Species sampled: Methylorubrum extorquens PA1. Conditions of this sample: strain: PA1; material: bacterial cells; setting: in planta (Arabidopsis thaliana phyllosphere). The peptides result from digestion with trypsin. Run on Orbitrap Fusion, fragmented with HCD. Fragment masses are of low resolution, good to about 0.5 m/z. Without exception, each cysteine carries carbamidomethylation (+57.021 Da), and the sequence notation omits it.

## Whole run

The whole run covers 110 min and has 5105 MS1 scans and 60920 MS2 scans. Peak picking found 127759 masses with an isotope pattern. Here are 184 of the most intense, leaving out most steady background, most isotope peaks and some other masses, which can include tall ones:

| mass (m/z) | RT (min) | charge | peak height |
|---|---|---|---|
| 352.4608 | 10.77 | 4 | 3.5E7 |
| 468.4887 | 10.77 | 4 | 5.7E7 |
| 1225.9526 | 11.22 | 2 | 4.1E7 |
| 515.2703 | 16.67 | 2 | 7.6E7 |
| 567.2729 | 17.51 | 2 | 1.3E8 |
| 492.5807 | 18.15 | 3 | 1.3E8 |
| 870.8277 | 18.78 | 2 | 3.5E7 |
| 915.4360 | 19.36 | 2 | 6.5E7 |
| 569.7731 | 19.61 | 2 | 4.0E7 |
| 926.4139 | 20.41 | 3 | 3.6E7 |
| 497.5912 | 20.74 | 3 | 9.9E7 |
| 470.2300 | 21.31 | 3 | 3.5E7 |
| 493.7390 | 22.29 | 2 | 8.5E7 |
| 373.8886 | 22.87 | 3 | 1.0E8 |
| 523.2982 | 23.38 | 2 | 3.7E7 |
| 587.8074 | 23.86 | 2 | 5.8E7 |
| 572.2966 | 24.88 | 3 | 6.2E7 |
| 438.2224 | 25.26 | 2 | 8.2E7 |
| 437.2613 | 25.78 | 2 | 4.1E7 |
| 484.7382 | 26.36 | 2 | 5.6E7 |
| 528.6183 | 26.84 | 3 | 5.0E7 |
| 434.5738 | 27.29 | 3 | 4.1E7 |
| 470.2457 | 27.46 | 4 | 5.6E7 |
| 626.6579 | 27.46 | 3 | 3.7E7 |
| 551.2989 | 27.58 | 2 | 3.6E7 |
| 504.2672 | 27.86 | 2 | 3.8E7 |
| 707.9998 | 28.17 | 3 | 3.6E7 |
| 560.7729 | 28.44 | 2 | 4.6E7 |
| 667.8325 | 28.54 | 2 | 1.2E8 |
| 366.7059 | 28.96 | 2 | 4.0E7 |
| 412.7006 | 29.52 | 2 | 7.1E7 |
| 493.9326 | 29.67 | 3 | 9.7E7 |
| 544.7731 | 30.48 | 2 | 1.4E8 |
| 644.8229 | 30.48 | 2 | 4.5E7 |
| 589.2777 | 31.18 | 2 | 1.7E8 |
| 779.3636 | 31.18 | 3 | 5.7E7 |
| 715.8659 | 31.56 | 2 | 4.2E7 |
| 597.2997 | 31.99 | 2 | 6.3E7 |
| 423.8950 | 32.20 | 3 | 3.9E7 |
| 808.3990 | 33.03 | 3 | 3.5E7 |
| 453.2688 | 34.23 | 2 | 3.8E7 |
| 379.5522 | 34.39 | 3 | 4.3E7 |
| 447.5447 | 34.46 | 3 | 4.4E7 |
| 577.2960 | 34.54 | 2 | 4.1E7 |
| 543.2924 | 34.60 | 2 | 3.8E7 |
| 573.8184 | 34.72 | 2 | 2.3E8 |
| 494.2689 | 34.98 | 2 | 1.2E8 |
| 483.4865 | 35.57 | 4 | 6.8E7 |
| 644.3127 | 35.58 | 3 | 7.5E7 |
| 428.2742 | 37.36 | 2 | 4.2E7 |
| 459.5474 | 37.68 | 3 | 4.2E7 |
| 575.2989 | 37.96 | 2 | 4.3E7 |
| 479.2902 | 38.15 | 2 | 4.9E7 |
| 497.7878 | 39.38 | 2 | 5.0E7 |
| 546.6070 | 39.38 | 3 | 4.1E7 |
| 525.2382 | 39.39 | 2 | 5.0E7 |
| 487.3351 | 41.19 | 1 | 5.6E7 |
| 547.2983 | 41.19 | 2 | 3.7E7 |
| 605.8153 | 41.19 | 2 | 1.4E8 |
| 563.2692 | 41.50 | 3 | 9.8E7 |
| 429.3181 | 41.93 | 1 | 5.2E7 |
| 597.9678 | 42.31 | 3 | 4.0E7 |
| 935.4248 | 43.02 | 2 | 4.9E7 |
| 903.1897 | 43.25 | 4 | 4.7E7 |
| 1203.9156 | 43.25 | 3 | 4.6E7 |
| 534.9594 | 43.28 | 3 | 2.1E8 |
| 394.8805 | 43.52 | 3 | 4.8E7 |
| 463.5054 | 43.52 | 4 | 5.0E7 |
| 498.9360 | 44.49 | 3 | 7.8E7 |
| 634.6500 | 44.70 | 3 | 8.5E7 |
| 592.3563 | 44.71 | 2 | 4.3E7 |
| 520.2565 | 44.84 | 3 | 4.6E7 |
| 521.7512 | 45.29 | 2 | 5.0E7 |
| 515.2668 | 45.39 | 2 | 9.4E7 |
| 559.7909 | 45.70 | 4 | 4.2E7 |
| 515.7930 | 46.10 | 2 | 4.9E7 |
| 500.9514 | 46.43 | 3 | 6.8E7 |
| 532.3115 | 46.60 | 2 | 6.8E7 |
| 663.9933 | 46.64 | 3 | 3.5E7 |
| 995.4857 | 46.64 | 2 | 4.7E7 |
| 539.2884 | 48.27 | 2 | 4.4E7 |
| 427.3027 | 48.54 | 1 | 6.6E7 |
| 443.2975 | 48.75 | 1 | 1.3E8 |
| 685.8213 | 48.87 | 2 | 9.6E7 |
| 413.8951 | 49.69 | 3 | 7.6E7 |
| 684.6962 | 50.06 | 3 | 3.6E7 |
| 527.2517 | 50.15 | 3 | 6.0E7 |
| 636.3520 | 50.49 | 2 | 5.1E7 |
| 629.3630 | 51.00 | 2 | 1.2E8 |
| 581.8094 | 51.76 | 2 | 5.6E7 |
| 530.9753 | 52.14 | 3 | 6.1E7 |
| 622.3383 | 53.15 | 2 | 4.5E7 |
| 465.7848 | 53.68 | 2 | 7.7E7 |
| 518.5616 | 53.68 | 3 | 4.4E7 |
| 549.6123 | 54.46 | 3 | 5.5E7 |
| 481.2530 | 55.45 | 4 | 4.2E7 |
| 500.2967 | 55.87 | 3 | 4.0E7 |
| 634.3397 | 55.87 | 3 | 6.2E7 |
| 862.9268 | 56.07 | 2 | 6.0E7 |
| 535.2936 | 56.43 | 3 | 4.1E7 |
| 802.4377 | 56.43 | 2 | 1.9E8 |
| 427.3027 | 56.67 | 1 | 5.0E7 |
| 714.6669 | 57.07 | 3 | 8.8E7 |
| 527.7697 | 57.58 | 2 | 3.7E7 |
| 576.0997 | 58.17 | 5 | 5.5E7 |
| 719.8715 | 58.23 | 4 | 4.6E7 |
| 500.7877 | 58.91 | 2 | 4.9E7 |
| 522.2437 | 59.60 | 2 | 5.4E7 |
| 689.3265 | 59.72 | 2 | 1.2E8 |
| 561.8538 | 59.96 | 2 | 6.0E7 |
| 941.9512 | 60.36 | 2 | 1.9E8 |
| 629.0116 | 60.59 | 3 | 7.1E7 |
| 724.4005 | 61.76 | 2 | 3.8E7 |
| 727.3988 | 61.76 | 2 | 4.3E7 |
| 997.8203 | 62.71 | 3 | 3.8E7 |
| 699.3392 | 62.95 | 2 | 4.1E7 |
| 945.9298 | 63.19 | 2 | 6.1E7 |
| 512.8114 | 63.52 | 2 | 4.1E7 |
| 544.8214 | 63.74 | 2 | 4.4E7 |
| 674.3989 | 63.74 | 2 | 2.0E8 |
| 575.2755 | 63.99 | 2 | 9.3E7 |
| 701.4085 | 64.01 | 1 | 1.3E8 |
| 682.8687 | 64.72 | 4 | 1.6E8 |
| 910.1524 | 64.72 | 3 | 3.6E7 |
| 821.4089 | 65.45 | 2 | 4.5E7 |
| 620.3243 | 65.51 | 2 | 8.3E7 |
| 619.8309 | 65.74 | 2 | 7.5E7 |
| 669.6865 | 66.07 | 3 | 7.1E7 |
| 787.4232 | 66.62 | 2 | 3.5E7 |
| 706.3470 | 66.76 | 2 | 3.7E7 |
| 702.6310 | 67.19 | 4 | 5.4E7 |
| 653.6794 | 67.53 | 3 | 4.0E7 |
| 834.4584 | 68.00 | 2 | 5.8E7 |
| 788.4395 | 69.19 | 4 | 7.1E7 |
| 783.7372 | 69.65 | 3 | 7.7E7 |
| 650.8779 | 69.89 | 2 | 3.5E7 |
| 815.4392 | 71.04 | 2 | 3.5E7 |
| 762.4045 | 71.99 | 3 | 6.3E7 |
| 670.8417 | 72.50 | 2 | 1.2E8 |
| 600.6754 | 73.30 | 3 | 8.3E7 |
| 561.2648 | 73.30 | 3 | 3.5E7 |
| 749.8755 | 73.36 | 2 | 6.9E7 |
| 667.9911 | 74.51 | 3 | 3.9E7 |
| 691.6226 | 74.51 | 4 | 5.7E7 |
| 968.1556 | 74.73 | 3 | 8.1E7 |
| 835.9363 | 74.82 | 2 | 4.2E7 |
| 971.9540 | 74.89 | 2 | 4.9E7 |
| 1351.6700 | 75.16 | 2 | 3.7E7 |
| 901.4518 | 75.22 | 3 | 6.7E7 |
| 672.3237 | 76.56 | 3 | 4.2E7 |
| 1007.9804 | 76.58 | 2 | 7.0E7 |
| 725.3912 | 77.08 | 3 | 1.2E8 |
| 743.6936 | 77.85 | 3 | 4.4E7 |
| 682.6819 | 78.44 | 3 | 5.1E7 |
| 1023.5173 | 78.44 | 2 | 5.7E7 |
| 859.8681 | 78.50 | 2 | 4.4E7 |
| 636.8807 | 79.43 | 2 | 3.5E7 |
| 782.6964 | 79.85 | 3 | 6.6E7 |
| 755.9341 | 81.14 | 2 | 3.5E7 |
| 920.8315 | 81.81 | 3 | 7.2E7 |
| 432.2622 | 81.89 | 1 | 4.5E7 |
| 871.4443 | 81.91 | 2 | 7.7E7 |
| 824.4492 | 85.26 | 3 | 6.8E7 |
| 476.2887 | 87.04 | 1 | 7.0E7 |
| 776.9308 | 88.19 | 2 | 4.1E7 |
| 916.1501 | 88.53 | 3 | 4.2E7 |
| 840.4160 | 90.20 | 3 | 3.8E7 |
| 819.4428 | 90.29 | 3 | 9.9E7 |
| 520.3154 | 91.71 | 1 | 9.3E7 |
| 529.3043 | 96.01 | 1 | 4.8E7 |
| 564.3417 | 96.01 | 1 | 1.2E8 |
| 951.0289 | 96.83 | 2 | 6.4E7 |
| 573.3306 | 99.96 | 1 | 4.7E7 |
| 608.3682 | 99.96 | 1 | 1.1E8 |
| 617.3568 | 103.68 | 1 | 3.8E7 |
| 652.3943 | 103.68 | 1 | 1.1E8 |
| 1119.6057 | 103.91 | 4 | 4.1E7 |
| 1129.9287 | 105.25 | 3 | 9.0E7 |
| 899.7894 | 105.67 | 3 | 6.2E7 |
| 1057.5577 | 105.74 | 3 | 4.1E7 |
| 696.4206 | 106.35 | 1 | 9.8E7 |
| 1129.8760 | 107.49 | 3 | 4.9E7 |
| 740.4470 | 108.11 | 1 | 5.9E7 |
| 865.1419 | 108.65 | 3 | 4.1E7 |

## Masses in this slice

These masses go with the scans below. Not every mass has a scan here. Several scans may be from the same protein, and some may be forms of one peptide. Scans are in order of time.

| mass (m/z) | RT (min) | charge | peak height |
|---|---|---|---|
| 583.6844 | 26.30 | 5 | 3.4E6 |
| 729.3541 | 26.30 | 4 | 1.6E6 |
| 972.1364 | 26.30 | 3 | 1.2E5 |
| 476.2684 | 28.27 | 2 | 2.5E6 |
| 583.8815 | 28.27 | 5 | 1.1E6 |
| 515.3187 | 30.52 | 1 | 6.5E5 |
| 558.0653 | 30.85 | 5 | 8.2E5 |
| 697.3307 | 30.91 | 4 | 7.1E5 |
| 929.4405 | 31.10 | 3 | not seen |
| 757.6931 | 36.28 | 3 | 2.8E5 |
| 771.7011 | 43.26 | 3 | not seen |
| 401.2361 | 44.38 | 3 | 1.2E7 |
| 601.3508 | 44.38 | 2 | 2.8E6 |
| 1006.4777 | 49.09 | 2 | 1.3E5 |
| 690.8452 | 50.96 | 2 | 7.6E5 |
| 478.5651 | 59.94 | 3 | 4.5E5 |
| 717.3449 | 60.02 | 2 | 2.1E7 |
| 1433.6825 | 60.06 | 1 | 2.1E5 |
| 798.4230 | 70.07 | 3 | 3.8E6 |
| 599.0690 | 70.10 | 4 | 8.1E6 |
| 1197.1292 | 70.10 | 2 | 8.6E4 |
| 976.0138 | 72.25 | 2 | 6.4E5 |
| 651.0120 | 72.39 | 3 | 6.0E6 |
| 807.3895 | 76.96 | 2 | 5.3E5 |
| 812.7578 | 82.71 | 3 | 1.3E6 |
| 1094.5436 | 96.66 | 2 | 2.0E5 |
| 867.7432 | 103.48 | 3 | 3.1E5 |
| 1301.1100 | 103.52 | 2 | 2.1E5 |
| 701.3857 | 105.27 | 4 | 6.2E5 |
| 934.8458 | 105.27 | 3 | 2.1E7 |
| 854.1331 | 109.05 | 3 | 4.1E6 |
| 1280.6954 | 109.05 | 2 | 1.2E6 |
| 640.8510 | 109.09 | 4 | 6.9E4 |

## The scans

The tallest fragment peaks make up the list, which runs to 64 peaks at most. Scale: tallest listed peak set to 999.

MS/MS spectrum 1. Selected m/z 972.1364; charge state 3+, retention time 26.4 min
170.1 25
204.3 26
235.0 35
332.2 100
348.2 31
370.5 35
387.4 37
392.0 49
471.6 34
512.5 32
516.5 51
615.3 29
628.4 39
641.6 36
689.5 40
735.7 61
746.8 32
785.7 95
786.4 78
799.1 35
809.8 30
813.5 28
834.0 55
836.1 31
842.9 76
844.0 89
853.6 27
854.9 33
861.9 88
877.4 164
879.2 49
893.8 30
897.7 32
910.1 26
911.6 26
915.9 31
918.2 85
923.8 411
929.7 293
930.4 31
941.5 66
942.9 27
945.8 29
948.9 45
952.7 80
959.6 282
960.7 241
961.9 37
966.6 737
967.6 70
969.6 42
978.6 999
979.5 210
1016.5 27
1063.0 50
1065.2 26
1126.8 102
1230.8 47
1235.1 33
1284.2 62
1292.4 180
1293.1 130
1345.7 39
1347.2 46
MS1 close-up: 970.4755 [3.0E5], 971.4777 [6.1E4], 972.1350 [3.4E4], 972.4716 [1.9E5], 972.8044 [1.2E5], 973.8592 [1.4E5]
Top hit: GIDENGRPIYDDANRPGDPAKSEDGKK
ID confidence: 90%
Source protein: Dehydrogenase (BK022_18175, A0A1S1P2Q2, Methylorubrum extorquens)
What each peak is:
ion	m/z
y(3)	332.2
y(9)	959.6
y(15)²⁺	785.7
y(24)³⁺	877.4
b(9)	952.7
b(11)	1230.8
b(12)	1345.7
b(15)²⁺	844.0
b(18)²⁺	978.6
b(21)²⁺	1126.8
b(24)²⁺	1292.4
b(24)³⁺	861.9
b(26)³⁺	923.8
y(9)-H2O	941.5
precursor-H2O³⁺	966.6

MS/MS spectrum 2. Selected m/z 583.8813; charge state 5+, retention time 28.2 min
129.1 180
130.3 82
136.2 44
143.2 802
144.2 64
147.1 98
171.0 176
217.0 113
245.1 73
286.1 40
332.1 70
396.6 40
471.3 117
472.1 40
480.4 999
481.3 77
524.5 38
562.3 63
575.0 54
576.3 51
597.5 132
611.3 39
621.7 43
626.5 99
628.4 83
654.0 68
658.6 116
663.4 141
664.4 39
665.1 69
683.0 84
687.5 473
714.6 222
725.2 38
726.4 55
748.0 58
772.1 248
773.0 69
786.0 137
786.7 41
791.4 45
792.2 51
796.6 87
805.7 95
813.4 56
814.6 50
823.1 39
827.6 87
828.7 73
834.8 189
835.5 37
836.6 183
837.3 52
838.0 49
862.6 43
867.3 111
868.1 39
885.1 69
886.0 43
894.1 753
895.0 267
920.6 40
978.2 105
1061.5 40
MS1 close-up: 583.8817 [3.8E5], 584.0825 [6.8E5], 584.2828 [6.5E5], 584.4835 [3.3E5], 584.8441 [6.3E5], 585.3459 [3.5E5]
Top hit: GIDENGRPIYDDAN[Deamidated]RPGDPAKSEDGKK
ID confidence: 50%
Competing matches: GIDEN[Deamidated]GRPIYDDANRPGDPAKSEDGKK, 40%
Source protein: Dehydrogenase (BK022_18175, A0A1S1P2Q2, Methylorubrum extorquens)
What each peak is (first sequence):
ion	m/z
y(1)	147.1
y(6)	663.4
y(7)	791.4
y(8)	862.6
y(9)²⁺	480.4
y(15)²⁺	786.0
y(22)³⁺	796.6
b(2)	171.0
b(3)	286.1
y(1)-H2O	129.1
a(2)	143.2
Y immonium	136.2
y(6) M+1	664.4

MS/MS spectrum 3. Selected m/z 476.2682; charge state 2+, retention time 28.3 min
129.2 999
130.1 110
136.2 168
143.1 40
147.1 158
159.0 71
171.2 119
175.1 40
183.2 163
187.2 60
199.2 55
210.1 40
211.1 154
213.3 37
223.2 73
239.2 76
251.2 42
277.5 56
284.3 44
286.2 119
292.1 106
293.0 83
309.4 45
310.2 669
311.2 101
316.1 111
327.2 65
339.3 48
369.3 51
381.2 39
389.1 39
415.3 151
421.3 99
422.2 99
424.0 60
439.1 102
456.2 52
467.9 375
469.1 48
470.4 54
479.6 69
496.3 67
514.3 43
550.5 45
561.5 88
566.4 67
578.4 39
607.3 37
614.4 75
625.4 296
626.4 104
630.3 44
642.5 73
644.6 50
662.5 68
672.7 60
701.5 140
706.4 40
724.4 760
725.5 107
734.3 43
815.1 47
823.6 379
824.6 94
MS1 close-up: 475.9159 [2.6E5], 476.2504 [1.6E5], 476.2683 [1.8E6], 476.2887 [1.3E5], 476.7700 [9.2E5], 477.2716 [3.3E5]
Top hit: KVVWEYK
ID confidence: 99%
Source protein: Dehydrogenase (BK022_18175, A0A1S1P2Q2, Methylorubrum extorquens)
What each peak is:
ion	m/z
y(1)	147.1
y(2)	310.2
y(3)	439.1
y(4)	625.4
y(5)	724.4
y(6)	823.6
b(3)	327.2
b(5)	642.5
y(1)-H2O	129.2
y(2)-H2O	292.1
y(3)-H2O	421.3
y(3)-NH3	422.2
y(4)-H2O	607.3
y(5)-H2O	706.4
b(2)-H2O	210.1
b(2)-NH3	211.1
b(4)-NH3	496.3
a(5)	614.4
Y immonium	136.2
W immonium	159.0
y(4) M+1	626.4
y(5) M+1	725.5
y(6) M+1	824.6

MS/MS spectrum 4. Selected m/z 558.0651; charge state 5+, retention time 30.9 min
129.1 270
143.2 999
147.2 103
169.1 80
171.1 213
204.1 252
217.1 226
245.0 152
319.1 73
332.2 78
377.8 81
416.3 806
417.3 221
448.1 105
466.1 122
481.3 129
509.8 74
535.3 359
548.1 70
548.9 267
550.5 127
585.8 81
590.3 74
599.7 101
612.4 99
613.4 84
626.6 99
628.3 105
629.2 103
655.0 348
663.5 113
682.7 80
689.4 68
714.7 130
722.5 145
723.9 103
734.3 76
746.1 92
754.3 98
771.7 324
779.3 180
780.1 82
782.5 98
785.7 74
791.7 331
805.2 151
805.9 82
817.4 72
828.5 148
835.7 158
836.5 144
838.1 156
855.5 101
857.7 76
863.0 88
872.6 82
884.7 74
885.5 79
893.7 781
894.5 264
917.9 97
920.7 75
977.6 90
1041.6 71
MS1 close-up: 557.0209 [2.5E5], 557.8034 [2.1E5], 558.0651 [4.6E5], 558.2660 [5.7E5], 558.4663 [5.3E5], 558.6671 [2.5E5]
Top hit: GIDENGRPIYDDANRPGDPAKSEDGK
ID confidence: 99%
Source protein: Dehydrogenase (BK022_18175, A0A1S1P2Q2, Methylorubrum extorquens)
What each peak is:
ion	m/z
y(1)	147.2
y(2)	204.1
y(3)	319.1
y(4)	448.1
y(5)	535.3
y(6)	663.5
y(6)²⁺	332.2
y(7)	734.3
y(8)²⁺	416.3
y(15)²⁺	779.3
y(17)²⁺	917.9
y(17)³⁺	612.4
y(19)³⁺	682.7
y(22)³⁺	791.7
b(2)	171.1
y(1)-H2O	129.1
a(2)	143.2

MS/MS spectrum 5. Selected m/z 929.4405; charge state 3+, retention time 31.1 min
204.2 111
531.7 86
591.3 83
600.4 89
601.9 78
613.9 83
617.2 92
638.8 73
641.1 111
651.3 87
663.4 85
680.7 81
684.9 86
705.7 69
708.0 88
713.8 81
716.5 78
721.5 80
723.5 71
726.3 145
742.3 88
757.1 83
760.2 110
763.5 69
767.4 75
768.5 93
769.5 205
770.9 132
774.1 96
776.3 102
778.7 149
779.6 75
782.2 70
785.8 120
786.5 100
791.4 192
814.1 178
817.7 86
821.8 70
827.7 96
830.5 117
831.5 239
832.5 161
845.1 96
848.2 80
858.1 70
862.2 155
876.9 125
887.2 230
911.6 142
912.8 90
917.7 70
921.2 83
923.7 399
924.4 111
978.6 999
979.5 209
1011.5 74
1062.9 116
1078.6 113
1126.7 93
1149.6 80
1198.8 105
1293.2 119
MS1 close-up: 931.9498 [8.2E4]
Same neutral mass as scan 4, in a different charge state and at about the same time. Shared peaks include scan 4's y(2), y(6) and y(17)²⁺.
Top hit: GIDENGRPIYDDANRPGDPAKSEDGK
ID confidence: 90%
Source protein: Dehydrogenase (BK022_18175, A0A1S1P2Q2, Methylorubrum extorquens)
What each peak is:
ion	m/z
y(2)	204.2
y(6)	663.4
y(8)	831.5
y(14)²⁺	721.5
y(17)²⁺	917.7
b(7)	742.3
b(17)²⁺	921.2
b(18)²⁺	978.6
b(20)²⁺	1062.9
b(21)²⁺	1126.7
y(7)-H2O	716.5
precursor-H2O³⁺	923.7
y(8) M+1	832.5

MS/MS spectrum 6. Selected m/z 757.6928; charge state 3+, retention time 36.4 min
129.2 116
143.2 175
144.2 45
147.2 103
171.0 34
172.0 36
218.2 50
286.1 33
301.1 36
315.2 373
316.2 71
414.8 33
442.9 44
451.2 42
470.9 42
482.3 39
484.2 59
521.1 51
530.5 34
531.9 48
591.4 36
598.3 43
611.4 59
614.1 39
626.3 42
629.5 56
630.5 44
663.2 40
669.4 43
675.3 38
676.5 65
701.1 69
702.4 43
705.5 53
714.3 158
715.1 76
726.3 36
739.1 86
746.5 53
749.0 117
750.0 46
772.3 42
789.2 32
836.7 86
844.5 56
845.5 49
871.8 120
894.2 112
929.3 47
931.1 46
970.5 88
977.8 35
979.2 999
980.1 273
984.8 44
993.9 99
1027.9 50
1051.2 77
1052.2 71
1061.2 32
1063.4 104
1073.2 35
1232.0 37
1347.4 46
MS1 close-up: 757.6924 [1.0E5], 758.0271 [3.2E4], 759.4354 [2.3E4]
Top hit: GIDEN[Deamidated]GRPIYDDANRPGDPAK
ID confidence: 80%
Competing matches: other, 20%
Source protein: Dehydrogenase (BK022_18175, A0A1S1P2Q2, Methylorubrum extorquens), if the peptide is right
What each peak is:
ion	m/z
y(1)	147.2
y(2)	218.2
y(3)	315.2
y(16)²⁺	871.8
y(18)²⁺	993.9
y(19)²⁺	1051.2
y(20)³⁺	739.1
b(2)	171.0
b(3)	286.1
b(15)²⁺	844.5
b(18)²⁺	979.2
b(20)²⁺	1063.4
y(1)-H2O	129.2
b(7)-NH3	726.3
a(2)	143.2

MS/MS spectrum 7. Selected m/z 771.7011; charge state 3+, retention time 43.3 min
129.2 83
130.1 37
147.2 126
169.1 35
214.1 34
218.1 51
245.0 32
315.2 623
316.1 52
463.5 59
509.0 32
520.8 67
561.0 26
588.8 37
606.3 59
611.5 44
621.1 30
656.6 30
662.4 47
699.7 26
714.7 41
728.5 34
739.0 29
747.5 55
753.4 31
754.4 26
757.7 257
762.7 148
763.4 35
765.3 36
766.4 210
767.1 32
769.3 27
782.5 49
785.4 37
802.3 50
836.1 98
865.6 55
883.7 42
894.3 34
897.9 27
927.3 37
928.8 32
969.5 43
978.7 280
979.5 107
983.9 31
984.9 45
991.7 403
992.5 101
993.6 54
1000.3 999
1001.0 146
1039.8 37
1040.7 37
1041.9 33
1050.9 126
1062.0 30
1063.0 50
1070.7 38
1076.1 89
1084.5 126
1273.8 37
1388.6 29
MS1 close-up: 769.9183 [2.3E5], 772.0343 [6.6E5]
Top hit: [Carbamyl]-GIDENGRPIYDDANRPGDPAK
ID confidence: 85%
Competing matches: other, 15%
Source protein: Dehydrogenase (BK022_18175, A0A1S1P2Q2, Methylorubrum extorquens)
What each peak is:
ion	m/z
y(1)	147.2
y(2)	218.1
y(3)	315.2
y(10)²⁺	520.8
y(17)²⁺	928.8
y(19)²⁺	1050.9
b(2)	214.1
b(7)	785.4
b(12)	1388.6
b(18)²⁺	1000.3
y(1)-H2O	129.2

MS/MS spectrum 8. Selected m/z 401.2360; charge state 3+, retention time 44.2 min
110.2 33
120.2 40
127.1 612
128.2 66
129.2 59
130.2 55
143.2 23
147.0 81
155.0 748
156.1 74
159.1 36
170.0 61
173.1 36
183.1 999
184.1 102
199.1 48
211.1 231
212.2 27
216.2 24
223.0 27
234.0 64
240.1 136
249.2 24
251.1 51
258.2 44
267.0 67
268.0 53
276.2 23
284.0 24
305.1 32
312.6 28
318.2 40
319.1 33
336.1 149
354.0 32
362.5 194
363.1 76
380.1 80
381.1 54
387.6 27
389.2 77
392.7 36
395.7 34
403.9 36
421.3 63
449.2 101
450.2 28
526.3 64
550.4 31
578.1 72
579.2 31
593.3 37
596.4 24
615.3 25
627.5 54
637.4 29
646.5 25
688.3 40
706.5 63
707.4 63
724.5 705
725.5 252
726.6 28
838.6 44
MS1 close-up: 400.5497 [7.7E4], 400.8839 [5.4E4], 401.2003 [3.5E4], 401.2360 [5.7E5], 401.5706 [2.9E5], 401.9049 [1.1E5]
Top hit: GPIPLPTHIEK
ID confidence: 99%
Source protein: Small ribosomal subunit protein uS10 (rpsJ, A9W4Q0, Methylorubrum extorquens)
What each peak is:
ion	m/z
y(1)	147.0
y(2)	276.2
y(3)	389.2
y(4)	526.3
y(6)	724.5
y(6)²⁺	362.5
b(2)	155.0
b(4)²⁺	183.1
a(2)	127.1
a(3) or b(5)²⁺	240.1
y(6) M+1	725.5

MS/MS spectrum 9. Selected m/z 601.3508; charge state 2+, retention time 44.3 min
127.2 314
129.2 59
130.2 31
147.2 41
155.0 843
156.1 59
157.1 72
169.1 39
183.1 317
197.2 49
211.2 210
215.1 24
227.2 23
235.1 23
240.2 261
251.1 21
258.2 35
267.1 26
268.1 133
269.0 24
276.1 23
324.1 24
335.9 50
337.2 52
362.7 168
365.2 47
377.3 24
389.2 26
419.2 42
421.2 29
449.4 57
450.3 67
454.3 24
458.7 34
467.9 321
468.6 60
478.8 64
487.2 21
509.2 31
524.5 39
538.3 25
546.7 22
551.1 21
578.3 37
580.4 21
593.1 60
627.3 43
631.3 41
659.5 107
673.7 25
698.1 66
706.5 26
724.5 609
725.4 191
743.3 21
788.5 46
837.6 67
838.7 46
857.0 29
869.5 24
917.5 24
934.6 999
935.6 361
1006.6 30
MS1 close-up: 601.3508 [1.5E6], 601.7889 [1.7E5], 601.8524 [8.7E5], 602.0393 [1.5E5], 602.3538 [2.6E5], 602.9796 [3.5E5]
The same neutral mass as scan 8, in a different charge state and at about the same time. The peaks in common include that scan's b(2), y(1), y(2), y(3), y(6) and y(6)²⁺.
Top hit: GPIPLPTHIEK
ID confidence: 99%
Source protein: Small ribosomal subunit protein uS10 (rpsJ, A9W4Q0, Methylorubrum extorquens)
What each peak is:
ion	m/z
y(1)	147.2
y(2)	276.1
y(3)	389.2
y(5)	627.3
y(6)	724.5
y(6)²⁺	362.7
y(7)	837.6
y(8)	934.6
y(8)²⁺	467.9
b(2)	155.0
b(3)	268.1
b(4)	365.2
y(1)-H2O	129.2
y(2)-H2O	258.2
y(4)-NH3	509.2
y(6)-H2O	706.5
y(8)-NH3	917.5
b(7)-NH3	659.5
a(2)	127.2
a(3)	240.2
a(4)	337.2
y(6) M+1	725.4
y(7) M+1	838.7
y(8) M+1	935.6

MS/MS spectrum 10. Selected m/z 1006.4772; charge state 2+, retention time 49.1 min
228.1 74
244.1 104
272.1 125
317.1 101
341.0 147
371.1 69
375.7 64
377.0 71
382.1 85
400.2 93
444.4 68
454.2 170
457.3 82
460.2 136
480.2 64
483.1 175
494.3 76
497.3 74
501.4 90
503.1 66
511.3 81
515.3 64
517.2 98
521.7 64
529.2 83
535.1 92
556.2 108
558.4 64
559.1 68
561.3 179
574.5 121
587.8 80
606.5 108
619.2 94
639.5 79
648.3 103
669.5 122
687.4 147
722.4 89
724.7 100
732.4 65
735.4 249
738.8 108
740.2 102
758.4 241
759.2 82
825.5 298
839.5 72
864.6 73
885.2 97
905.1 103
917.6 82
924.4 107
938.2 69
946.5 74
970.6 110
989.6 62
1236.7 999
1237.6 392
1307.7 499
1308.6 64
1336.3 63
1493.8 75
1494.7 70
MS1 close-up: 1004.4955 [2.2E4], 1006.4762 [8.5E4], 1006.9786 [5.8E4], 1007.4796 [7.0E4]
Top hit: TTSGATWAPNTVTYTGNNR
ID confidence: 99%
Source protein: Gamma-glutamylmethylamide synthetase (gmaS, A0A076FWE5, Methylorubrum extorquens)
What each peak is:
ion	m/z
y(4)	460.2
y(5)	561.3
y(7)	825.5
y(8)	924.4
y(11)	1236.7
y(12)	1307.7
y(13)	1493.8
b(5)-H2O	400.2
b(6)-H2O	501.4
b(7)-H2O	687.4
b(8)-H2O	758.4
b(10)-NH3	970.6
b(3)-H2O or y(2)-NH3	272.1
b(8)-H2O M+1	759.2
y(11) M+1	1237.6
y(12) M+1	1308.6
y(13) M+1	1494.7

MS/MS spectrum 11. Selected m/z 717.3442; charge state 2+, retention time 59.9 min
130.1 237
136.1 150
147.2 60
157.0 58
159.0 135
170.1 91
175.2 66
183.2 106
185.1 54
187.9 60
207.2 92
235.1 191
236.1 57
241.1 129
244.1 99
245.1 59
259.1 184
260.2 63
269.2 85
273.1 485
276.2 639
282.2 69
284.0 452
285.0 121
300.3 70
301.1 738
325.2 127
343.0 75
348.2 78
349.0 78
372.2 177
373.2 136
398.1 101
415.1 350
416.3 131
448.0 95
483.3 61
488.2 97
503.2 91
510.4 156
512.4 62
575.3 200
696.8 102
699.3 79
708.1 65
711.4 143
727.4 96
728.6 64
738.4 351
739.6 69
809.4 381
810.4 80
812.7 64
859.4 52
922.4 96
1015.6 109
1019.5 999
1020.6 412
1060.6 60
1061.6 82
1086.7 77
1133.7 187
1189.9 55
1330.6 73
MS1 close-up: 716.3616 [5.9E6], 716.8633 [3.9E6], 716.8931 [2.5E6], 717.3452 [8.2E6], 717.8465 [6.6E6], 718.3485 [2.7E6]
Top hit: NWNPIAYSPDTR
ID confidence: 99%
Source protein: Dehydrogenase (BK022_18175, A0A1S1P2Q2, Methylorubrum extorquens)
What each peak is:
ion	m/z
y(1)	175.2
y(2)	276.2
y(4)	488.2
y(5)	575.3
y(6)	738.4
y(7)	809.4
y(8)	922.4
y(9)	1019.5
y(9)²⁺	510.4
y(10)	1133.7
b(2)	301.1
b(3)	415.1
b(4)	512.4
b(7)	859.4
y(2)-NH3	259.1
b(2)-NH3	284.0
b(3)-NH3	398.1
a(2)	273.1
Y immonium	136.1
W immonium	159.0
y(6) M+1	739.6
y(7) M+1	810.4
y(9) M+1	1020.6

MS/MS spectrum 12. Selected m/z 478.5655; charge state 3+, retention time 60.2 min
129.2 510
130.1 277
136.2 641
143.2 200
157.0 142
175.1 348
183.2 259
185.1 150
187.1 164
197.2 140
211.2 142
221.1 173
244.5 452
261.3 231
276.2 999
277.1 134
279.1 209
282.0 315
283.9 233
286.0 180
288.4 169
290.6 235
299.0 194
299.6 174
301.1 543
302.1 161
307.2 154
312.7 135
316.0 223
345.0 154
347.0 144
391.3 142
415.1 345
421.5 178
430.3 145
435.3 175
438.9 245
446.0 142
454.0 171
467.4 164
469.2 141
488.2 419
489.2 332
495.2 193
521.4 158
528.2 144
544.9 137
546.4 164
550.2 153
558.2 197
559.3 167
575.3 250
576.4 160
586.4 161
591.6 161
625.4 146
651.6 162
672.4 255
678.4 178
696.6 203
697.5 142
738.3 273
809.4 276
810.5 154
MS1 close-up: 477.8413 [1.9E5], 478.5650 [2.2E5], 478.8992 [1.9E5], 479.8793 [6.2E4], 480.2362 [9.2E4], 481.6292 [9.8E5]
Same neutral mass as scan 11, at another charge and at about the same time. Shared peaks include scan 11's b(2), b(3), y(1), y(2), y(4), y(5), y(6) and y(7).
Top hit: NWNPIAYSPDTR
ID confidence: 99%
Source protein: Dehydrogenase (BK022_18175, A0A1S1P2Q2, Methylorubrum extorquens)
What each peak is:
ion	m/z
y(1)	175.1
y(2)	276.2
y(3)	391.3
y(4)	488.2
y(4)²⁺	244.5
y(5)	575.3
y(6)	738.3
y(7)	809.4
b(2)	301.1
b(3)	415.1
b(7)²⁺	430.3
Y immonium	136.2
y(7) M+1	810.5

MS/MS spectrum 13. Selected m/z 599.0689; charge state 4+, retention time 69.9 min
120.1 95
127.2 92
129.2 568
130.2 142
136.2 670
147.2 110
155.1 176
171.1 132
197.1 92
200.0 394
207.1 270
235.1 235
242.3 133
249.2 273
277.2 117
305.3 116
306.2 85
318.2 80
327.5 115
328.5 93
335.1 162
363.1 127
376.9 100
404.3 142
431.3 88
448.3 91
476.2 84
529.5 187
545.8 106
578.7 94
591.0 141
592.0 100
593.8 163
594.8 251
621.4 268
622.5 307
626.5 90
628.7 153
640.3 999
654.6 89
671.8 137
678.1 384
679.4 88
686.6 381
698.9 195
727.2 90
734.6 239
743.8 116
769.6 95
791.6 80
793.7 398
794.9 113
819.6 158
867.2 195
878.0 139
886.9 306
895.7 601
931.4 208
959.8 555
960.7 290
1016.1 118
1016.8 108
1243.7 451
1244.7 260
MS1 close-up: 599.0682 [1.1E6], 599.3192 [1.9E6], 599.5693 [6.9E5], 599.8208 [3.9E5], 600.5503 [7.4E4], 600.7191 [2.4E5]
Top hit: GAAYLGAGFTIKPTFEDHIGSLK
ID confidence: 99%
Source protein: Dehydrogenase (BK022_18175, A0A1S1P2Q2, Methylorubrum extorquens)
What each peak is:
ion	m/z
y(1)	147.2
y(4)	404.3
y(6)	654.6
y(7)	769.6
y(11)	1243.7
y(11)²⁺	622.5
y(12)²⁺	686.6
y(14)²⁺	793.7
y(14)³⁺	529.5
y(15)²⁺	867.2
y(15)³⁺	578.7
y(16)²⁺	895.7
y(17)²⁺	931.4
y(18)²⁺	959.8
y(18)³⁺	640.3
y(19)²⁺	1016.1
y(19)³⁺	678.1
b(2)	129.2
b(3)	200.0
b(4)	363.1
b(5)	476.2
b(18)³⁺	626.5
y(2)-H2O	242.3
b(9)-NH3	791.6
a(5)	448.3
precursor-H2O⁴⁺	594.8
F immonium	120.1
Y immonium	136.2
y(11) M+1	1244.7

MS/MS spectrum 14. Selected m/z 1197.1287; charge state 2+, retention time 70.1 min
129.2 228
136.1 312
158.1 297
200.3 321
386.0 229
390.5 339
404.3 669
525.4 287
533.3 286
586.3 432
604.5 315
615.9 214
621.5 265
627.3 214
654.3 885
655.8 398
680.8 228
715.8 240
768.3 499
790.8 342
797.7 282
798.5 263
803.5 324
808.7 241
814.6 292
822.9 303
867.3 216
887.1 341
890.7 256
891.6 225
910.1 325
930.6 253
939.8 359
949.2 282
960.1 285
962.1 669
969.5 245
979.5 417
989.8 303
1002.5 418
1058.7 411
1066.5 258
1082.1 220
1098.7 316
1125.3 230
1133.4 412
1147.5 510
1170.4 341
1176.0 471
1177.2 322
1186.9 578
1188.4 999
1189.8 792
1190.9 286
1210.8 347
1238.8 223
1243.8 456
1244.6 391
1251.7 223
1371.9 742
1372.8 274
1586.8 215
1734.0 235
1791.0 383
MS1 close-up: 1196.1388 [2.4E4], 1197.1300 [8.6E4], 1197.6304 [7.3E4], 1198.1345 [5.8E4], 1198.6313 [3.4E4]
Same neutral mass as scan 13, in a different charge state and at about the same time. The peaks in common include that scan's b(2), b(3), y(4), y(6), y(11) and y(15)²⁺.
Top hit: GAAYLGAGFTIKPTFEDHIGSLK
ID confidence: 90%
Source protein: Dehydrogenase (BK022_18175, A0A1S1P2Q2, Methylorubrum extorquens)
What each peak is:
ion	m/z
y(4)	404.3
y(6)	654.3
y(11)	1243.8
y(12)	1371.9
y(15)²⁺	867.3
y(21)²⁺	1133.4
b(2)	129.2
b(3)	200.3
b(6)	533.3
b(7)	604.5
b(9)	808.7
b(7)-H2O	586.3
precursor-H2O²⁺	1188.4
Y immonium	136.1
y(11) M+1	1244.6
y(12) M+1	1372.8

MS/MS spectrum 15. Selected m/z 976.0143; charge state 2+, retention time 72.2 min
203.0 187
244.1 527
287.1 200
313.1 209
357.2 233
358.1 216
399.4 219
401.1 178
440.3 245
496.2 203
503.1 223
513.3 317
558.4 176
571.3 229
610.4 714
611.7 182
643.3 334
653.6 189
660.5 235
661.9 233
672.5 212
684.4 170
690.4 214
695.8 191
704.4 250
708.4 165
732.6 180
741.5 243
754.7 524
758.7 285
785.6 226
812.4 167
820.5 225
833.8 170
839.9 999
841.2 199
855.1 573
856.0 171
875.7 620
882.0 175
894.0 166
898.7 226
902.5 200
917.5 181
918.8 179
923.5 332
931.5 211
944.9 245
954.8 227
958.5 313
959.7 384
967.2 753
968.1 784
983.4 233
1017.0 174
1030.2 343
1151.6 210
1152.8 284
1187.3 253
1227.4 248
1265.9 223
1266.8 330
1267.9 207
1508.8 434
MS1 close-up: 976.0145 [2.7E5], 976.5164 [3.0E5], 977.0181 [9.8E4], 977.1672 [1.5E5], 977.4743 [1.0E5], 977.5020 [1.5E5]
Top hit: TTAGINQGGSFWAFRLPK
ID confidence: 99%
Source protein: Dehydrogenase (BK022_18175, A0A1S1P2Q2, Methylorubrum extorquens)
What each peak is:
ion	m/z
y(2)	244.1
y(3)	357.2
y(4)	513.3
y(5)	660.5
y(7)	917.5
y(9)	1151.6
y(11)	1265.9
y(13)²⁺	754.7
y(15)²⁺	839.9
b(2)	203.0
b(6)	558.4
y(5)-NH3	643.3
b(4)-H2O	313.1
precursor-H2O²⁺	967.2

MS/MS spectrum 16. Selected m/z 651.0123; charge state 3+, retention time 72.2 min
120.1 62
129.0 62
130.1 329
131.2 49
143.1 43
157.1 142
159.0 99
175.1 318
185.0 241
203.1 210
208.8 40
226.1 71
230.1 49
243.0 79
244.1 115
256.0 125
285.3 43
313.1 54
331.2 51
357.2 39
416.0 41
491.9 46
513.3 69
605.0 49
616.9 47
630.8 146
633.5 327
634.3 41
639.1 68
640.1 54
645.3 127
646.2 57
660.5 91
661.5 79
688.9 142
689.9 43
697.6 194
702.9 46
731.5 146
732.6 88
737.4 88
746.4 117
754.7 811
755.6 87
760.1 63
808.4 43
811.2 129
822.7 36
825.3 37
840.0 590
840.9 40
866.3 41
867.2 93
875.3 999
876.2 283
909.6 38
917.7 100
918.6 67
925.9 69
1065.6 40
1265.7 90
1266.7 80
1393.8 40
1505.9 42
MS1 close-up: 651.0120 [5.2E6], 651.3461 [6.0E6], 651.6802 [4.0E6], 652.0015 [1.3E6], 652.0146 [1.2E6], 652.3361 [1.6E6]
The same neutral mass as scan 15, in a different charge state and at about the same time. The peaks in common include scan 15's b(2), y(2), y(3), y(4), y(5), y(7), y(11) and y(13)²⁺.
Top hit: TTAGINQGGSFWAFRLPK
ID confidence: 99%
Source protein: Dehydrogenase (BK022_18175, A0A1S1P2Q2, Methylorubrum extorquens)
What each peak is:
ion	m/z
y(2)	244.1
y(3)	357.2
y(4)	513.3
y(5)	660.5
y(6)	731.5
y(7)	917.7
y(10)²⁺	605.0
y(11)	1265.7
y(11)²⁺	633.5
y(12)	1393.8
y(12)²⁺	697.6
y(13)²⁺	754.7
y(14)²⁺	811.2
y(16)²⁺	875.3
b(2)	203.1
b(4)	331.2
y(1)-NH3	130.1
y(2)-H2O	226.1
a(2)	175.1
precursor-H2O³⁺	645.3
F immonium	120.1
W immonium	159.0
y(6) M+1	732.6
y(7) M+1	918.6
y(11) M+1	1266.7

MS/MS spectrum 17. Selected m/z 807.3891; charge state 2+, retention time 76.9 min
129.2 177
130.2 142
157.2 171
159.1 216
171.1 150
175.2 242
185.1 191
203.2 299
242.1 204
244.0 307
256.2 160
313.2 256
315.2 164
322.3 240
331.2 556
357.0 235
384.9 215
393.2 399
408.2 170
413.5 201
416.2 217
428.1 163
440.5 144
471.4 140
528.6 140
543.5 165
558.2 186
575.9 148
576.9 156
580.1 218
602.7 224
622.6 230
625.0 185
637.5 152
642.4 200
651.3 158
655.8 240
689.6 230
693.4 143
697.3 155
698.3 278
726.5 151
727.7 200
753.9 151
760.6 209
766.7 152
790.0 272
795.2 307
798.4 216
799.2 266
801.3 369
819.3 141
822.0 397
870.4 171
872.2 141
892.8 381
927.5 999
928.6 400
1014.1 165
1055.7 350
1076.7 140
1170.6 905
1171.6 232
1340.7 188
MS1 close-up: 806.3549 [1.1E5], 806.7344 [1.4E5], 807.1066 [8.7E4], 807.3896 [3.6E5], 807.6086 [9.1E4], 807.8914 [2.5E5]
Relative to scan 16, the neutral mass is about 337.25 Da lighter. Recurring here: scan 16's b(2) and b(4). Shifted by that mass, divided by the ion's charge: scan 16's y(12)²⁺ to 528.6 (y(9)²⁺ here), y(14)²⁺ to 642.4 (y(11)²⁺ here).
Top hit: TTAGIN[Deamidated]QGGSFWAFR
ID confidence: 90%
Competing matches: TTAGINQ[Deamidated]GGSFWAFR, 10%
Source protein: Dehydrogenase (BK022_18175, A0A1S1P2Q2, Methylorubrum extorquens)
What each peak is (first sequence):
ion	m/z
y(2)	322.3
y(3)	393.2
y(5)	726.5
y(7)	870.4
y(8)	927.5
y(9)	1055.7
y(9)²⁺	528.6
y(10)	1170.6
y(11)²⁺	642.4
y(12)	1340.7
b(2)	203.2
b(4)	331.2
b(9)	801.3
y(1)-H2O	157.2
b(2)-H2O	185.1
b(3)-H2O	256.2
b(4)-H2O	313.2
a(5)	416.2
y(1) or a(2)	175.2
precursor-H2O²⁺	798.4
W immonium	159.1
y(8) M+1	928.6
y(10) M+1	1171.6

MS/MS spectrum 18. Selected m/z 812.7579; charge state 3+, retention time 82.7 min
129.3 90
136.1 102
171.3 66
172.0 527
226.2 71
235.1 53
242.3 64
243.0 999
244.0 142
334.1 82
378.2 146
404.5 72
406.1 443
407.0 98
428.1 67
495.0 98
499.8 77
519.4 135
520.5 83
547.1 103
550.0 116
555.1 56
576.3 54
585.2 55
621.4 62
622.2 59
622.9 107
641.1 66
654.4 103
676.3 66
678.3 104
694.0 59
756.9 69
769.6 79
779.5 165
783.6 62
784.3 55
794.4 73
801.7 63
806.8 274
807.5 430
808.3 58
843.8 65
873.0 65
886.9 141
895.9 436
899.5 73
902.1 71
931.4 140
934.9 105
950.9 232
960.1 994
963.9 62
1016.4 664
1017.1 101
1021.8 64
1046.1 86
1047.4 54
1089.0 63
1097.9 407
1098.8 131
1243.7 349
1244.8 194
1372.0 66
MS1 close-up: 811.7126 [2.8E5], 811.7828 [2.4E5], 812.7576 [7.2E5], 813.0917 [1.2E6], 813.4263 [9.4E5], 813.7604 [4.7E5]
Compared with scan 13, the neutral mass is about 43.01 Da heavier. Recurring here: scan 13's y(6), y(7), y(11), y(16)²⁺, y(17)²⁺ and y(19)²⁺. Shifted by that mass: that scan's b(2) to 172.0, b(3) to 243.0, b(4) to 406.1, b(5) to 519.4.
Top hit: [Carbamyl]-GAAYLGAGFTIKPTFEDHIGSLK
ID confidence: 85%
Competing matches: other, 15%
Source protein: Dehydrogenase (BK022_18175, A0A1S1P2Q2, Methylorubrum extorquens)
What each peak is:
ion	m/z
y(6)	654.4
y(7)	769.6
y(11)	1243.7
y(16)²⁺	895.9
y(17)²⁺	931.4
y(19)²⁺	1016.4
y(20)²⁺	1097.9
y(22)³⁺	779.5
b(2)	172.0
b(3)	243.0
b(4)	406.1
b(5)	519.4
b(6)	576.3
b(19)²⁺	1017.1
y(2)-H2O	242.3
a(4)	378.2
a(8)	676.3
y(16)-NH3²⁺ or y(16)-H2O²⁺	886.9
precursor-H2O³⁺	806.8
Y immonium	136.1
b(4) M+1	407.0
y(11) M+1	1244.8

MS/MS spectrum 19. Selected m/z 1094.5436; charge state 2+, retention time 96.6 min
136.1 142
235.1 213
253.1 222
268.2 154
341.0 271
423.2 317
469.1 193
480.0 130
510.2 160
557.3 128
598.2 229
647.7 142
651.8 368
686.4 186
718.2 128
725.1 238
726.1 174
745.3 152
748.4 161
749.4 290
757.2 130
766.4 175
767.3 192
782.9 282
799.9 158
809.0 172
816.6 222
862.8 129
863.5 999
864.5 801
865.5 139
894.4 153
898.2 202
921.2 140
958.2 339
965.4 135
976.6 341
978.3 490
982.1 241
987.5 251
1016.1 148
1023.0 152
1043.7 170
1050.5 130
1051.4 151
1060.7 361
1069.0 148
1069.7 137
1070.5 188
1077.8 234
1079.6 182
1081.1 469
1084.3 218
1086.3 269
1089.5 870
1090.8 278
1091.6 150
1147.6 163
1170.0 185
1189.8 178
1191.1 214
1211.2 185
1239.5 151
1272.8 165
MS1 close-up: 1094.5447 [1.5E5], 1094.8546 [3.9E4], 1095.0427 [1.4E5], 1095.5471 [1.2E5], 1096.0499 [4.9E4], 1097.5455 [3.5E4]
Top hit: TDPNEQESVVLLPDLDGIHP
ID confidence: 90%
Source protein: Cupin (BK022_09470, A0A1S1P6N2, Methylorubrum extorquens)
What each peak is:
ion	m/z
y(2)	253.1
y(4)	423.2
y(7)	766.4
y(8)	863.5
y(9)	976.6
y(10)	1089.5
y(15)²⁺	816.6
b(5)	557.3
y(2)-H2O	235.1
y(7)-H2O	748.4

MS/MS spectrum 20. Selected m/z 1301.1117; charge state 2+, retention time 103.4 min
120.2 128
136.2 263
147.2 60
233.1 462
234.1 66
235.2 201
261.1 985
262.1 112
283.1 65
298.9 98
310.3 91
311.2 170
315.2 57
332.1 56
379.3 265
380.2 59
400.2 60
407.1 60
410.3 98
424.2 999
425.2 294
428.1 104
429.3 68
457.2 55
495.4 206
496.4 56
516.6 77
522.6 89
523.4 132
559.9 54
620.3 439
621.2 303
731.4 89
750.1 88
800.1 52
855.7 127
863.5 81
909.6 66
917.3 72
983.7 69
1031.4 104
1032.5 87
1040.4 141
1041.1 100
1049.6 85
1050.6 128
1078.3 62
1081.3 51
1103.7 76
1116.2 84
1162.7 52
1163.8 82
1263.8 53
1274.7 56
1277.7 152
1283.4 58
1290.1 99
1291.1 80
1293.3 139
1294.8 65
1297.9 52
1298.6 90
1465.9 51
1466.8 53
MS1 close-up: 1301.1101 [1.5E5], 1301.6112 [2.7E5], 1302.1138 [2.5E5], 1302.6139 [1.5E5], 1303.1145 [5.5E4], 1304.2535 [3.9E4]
Top hit: LFYVPSNEWGMDLWNEPVNYK
ID confidence: 50%
Competing matches: LFYVPSNEWGMDIWNEPVNYK, 50%
Source protein: Dehydrogenase (BK022_18175, A0A1S1P2Q2, Methylorubrum extorquens)
What each peak is (first sequence):
ion	m/z
y(1)	147.2
y(2)	310.3
y(7)	863.5
y(8)	1049.6
y(9)	1162.7
y(10)	1277.7
b(2)	261.1
y(6)-H2O	731.4
a(2)	233.1
a(4)	495.4
y(3) or b(3)	424.2
y(4) or b(4)	523.4
y(5) or b(5)	620.3
F immonium	120.2
Y immonium	136.2

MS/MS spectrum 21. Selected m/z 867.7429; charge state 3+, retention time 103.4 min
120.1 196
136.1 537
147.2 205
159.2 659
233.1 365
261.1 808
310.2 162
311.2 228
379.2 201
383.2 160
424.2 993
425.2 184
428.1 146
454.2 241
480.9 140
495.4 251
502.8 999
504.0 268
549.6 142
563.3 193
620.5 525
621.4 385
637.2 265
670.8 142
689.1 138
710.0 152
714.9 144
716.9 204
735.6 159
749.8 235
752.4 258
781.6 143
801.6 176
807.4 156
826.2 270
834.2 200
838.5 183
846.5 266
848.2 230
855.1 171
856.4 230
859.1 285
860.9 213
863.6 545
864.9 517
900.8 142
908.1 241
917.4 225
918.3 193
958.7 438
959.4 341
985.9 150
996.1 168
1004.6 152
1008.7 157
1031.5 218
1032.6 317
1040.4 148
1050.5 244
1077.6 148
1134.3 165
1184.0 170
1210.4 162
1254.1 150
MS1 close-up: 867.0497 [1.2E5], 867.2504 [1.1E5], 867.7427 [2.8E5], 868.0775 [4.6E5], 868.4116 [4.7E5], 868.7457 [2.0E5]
Top hit: LFYVPSNEWGMDLWNEPVNYK
ID confidence: 45%
Competing matches: LFYVPSNEWGMDIWNEPVNYK, 45%
Source protein: Dehydrogenase (BK022_18175, A0A1S1P2Q2, Methylorubrum extorquens)
What each peak is (first sequence):
ion	m/z
y(1)	147.2
y(2)	310.2
y(7)	863.6
b(2)	261.1
y(7)-NH3	846.5
y(8)-NH3	1032.6
a(2)	233.1
y(3) or b(3)	424.2
y(5) or b(5)	620.5
y(17)²⁺ or b(17)²⁺	1040.4
F immonium	120.1
Y immonium	136.1
W immonium	159.2

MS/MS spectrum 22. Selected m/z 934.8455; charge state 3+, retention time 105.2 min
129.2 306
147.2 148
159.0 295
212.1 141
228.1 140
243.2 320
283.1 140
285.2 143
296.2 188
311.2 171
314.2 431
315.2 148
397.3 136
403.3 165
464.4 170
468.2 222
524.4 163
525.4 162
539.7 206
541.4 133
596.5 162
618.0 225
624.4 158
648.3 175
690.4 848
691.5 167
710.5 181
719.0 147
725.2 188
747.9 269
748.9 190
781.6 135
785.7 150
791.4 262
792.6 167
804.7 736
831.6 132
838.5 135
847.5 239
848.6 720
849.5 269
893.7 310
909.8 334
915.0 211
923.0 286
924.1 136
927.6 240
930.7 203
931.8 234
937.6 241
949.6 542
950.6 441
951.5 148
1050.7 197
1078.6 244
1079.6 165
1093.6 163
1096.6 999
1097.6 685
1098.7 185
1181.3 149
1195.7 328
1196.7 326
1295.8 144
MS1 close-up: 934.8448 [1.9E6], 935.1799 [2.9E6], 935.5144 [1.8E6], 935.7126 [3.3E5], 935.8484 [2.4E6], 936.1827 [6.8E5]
Top hit: NKAPLWAGVLTTAGNLVFTGTPEGFLK
ID confidence: 99%
Source protein: Dehydrogenase (BK022_18175, A0A1S1P2Q2, Methylorubrum extorquens)
What each peak is:
ion	m/z
y(1)	147.2
y(4)	464.4
y(6)	690.4
y(7)	791.4
y(8)	848.6
y(9)	949.6
y(10)	1096.6
y(11)	1195.7
b(2)	243.2
b(3)	314.2
b(5)	524.4
b(6)	710.5
b(7)	781.6
b(8)	838.5
b(9)	937.6
b(10)	1050.7
b(15)²⁺	747.9
b(16)²⁺	804.7
b(18)²⁺	927.6
y(1)-H2O	129.2
y(10)-H2O	1078.6
b(3)-H2O	296.2
W immonium	159.0
y(6) M+1	691.5
y(7) M+1	792.6
y(8) M+1	849.5
y(10) M+1	1097.6

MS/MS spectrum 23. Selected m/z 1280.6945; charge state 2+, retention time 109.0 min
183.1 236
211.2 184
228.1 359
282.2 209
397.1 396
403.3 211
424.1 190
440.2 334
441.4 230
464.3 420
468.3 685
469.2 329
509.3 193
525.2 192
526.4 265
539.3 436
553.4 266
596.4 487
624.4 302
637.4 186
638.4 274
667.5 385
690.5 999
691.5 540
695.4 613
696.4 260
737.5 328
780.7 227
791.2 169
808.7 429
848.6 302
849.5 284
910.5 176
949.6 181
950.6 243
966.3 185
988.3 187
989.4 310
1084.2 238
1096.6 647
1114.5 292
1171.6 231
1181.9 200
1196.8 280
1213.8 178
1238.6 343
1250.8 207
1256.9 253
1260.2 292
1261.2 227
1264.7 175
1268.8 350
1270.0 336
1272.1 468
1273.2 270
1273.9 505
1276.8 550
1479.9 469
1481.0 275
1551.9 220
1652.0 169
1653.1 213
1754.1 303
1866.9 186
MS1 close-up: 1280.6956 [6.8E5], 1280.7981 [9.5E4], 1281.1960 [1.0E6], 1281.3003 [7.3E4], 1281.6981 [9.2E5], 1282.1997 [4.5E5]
Compared with scan 22, the neutral mass is about 242.14 Da lighter. The peaks in common include scan 22's y(4), y(6), y(8), y(9) and y(10). Moved by the same mass: scan 22's b(5) to 282.2 (b(3) here), b(6) to 468.3 (b(4) here), b(7) to 539.3 (b(5) here), b(8) to 596.4 (b(6) here), b(9) to 695.4 (b(7) here).
Top hit: APLWAGVLTTAGNLVFTGTPEGFLK
ID confidence: 99%
Source protein: Dehydrogenase (BK022_18175, A0A1S1P2Q2, Methylorubrum extorquens)
What each peak is:
ion	m/z
y(4)	464.3
y(6)	690.5
y(8)	848.6
y(9)	949.6
y(10)	1096.6
y(14)	1479.9
y(16)	1652.0
y(23)²⁺	1196.8
b(3)	282.2
b(4)	468.3
b(5)	539.3
b(6)	596.4
b(7)	695.4
b(8)	808.7
a(7)	667.5
a(8)	780.7
precursor-H2O²⁺	1272.1
y(6) M+1	691.5
b(7) M+1	696.4
y(14) M+1	1481.0
y(16) M+1	1653.1

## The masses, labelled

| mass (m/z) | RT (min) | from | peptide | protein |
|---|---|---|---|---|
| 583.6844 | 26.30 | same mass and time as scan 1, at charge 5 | GIDENGRPIYDDANRPGDPAKSEDGKK | Dehydrogenase (A0A1S1P2Q2) |
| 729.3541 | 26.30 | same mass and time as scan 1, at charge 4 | GIDENGRPIYDDANRPGDPAKSEDGKK | Dehydrogenase (A0A1S1P2Q2) |
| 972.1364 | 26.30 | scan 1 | GIDENGRPIYDDANRPGDPAKSEDGKK | Dehydrogenase (A0A1S1P2Q2) |
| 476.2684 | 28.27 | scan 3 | KVVWEYK | Dehydrogenase (A0A1S1P2Q2) |
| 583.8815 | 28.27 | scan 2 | GIDENGRPIYDDAN[Deamidated]RPGDPAKSEDGKK (site uncertain) | Dehydrogenase (A0A1S1P2Q2) |
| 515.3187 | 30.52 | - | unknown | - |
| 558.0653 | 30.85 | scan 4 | GIDENGRPIYDDANRPGDPAKSEDGK | Dehydrogenase (A0A1S1P2Q2) |
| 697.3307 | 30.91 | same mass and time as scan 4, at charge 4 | GIDENGRPIYDDANRPGDPAKSEDGK | Dehydrogenase (A0A1S1P2Q2) |
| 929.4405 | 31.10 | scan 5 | GIDENGRPIYDDANRPGDPAKSEDGK | Dehydrogenase (A0A1S1P2Q2) |
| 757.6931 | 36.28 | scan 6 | GIDEN[Deamidated]GRPIYDDANRPGDPAK (uncertain) | Dehydrogenase (A0A1S1P2Q2), if the peptide is right |
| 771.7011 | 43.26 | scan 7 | [Carbamyl]-GIDENGRPIYDDANRPGDPAK | Dehydrogenase (A0A1S1P2Q2) |
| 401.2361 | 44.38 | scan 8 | GPIPLPTHIEK | rpsJ |
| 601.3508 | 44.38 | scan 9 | GPIPLPTHIEK | rpsJ |
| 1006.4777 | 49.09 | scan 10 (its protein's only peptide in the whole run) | TTSGATWAPNTVTYTGNNR | gmaS (rests on one peptide) |
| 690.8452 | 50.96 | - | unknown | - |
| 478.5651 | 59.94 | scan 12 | NWNPIAYSPDTR | Dehydrogenase (A0A1S1P2Q2) |
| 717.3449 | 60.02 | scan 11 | NWNPIAYSPDTR | Dehydrogenase (A0A1S1P2Q2) |
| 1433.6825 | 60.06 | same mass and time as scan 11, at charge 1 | NWNPIAYSPDTR | Dehydrogenase (A0A1S1P2Q2) |
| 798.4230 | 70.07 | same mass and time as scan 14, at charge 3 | GAAYLGAGFTIKPTFEDHIGSLK | Dehydrogenase (A0A1S1P2Q2) |
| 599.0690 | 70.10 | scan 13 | GAAYLGAGFTIKPTFEDHIGSLK | Dehydrogenase (A0A1S1P2Q2) |
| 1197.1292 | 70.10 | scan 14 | GAAYLGAGFTIKPTFEDHIGSLK | Dehydrogenase (A0A1S1P2Q2) |
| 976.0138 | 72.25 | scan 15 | TTAGINQGGSFWAFRLPK | Dehydrogenase (A0A1S1P2Q2) |
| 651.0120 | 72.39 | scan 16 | TTAGINQGGSFWAFRLPK | Dehydrogenase (A0A1S1P2Q2) |
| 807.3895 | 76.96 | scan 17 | TTAGIN[Deamidated]QGGSFWAFR (site uncertain) | Dehydrogenase (A0A1S1P2Q2) |
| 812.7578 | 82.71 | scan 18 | [Carbamyl]-GAAYLGAGFTIKPTFEDHIGSLK | Dehydrogenase (A0A1S1P2Q2) |
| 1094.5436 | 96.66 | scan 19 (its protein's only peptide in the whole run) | TDPNEQESVVLLPDLDGIHP | Cupin (A0A1S1P6N2) (rests on one peptide) |
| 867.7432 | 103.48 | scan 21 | LFYVPSNEWGMDLWNEPVNYK (I or L uncertain) | Dehydrogenase (A0A1S1P2Q2) |
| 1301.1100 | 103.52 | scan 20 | LFYVPSNEWGMDLWNEPVNYK (I or L uncertain) | Dehydrogenase (A0A1S1P2Q2) |
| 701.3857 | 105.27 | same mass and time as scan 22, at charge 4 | NKAPLWAGVLTTAGNLVFTGTPEGFLK | Dehydrogenase (A0A1S1P2Q2) |
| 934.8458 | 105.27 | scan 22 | NKAPLWAGVLTTAGNLVFTGTPEGFLK | Dehydrogenase (A0A1S1P2Q2) |
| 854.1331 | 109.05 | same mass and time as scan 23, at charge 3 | APLWAGVLTTAGNLVFTGTPEGFLK | Dehydrogenase (A0A1S1P2Q2) |
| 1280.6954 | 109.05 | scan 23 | APLWAGVLTTAGNLVFTGTPEGFLK | Dehydrogenase (A0A1S1P2Q2) |
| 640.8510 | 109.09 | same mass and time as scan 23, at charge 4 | APLWAGVLTTAGNLVFTGTPEGFLK | Dehydrogenase (A0A1S1P2Q2) |

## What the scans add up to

- Scans 1, 2, 3, 4, 5, 7, 11, 12, 13, 14, 15, 16, 17, 18, 20, 21, 22 and 23: 11 peptides of Dehydrogenase (BK022_18175, A0A1S1P2Q2, Methylorubrum extorquens). These scans cover residues 373-399, 414-446, 448-470, 478-511 and 565-582 of its 587 residues. Scan 6 may belong here too.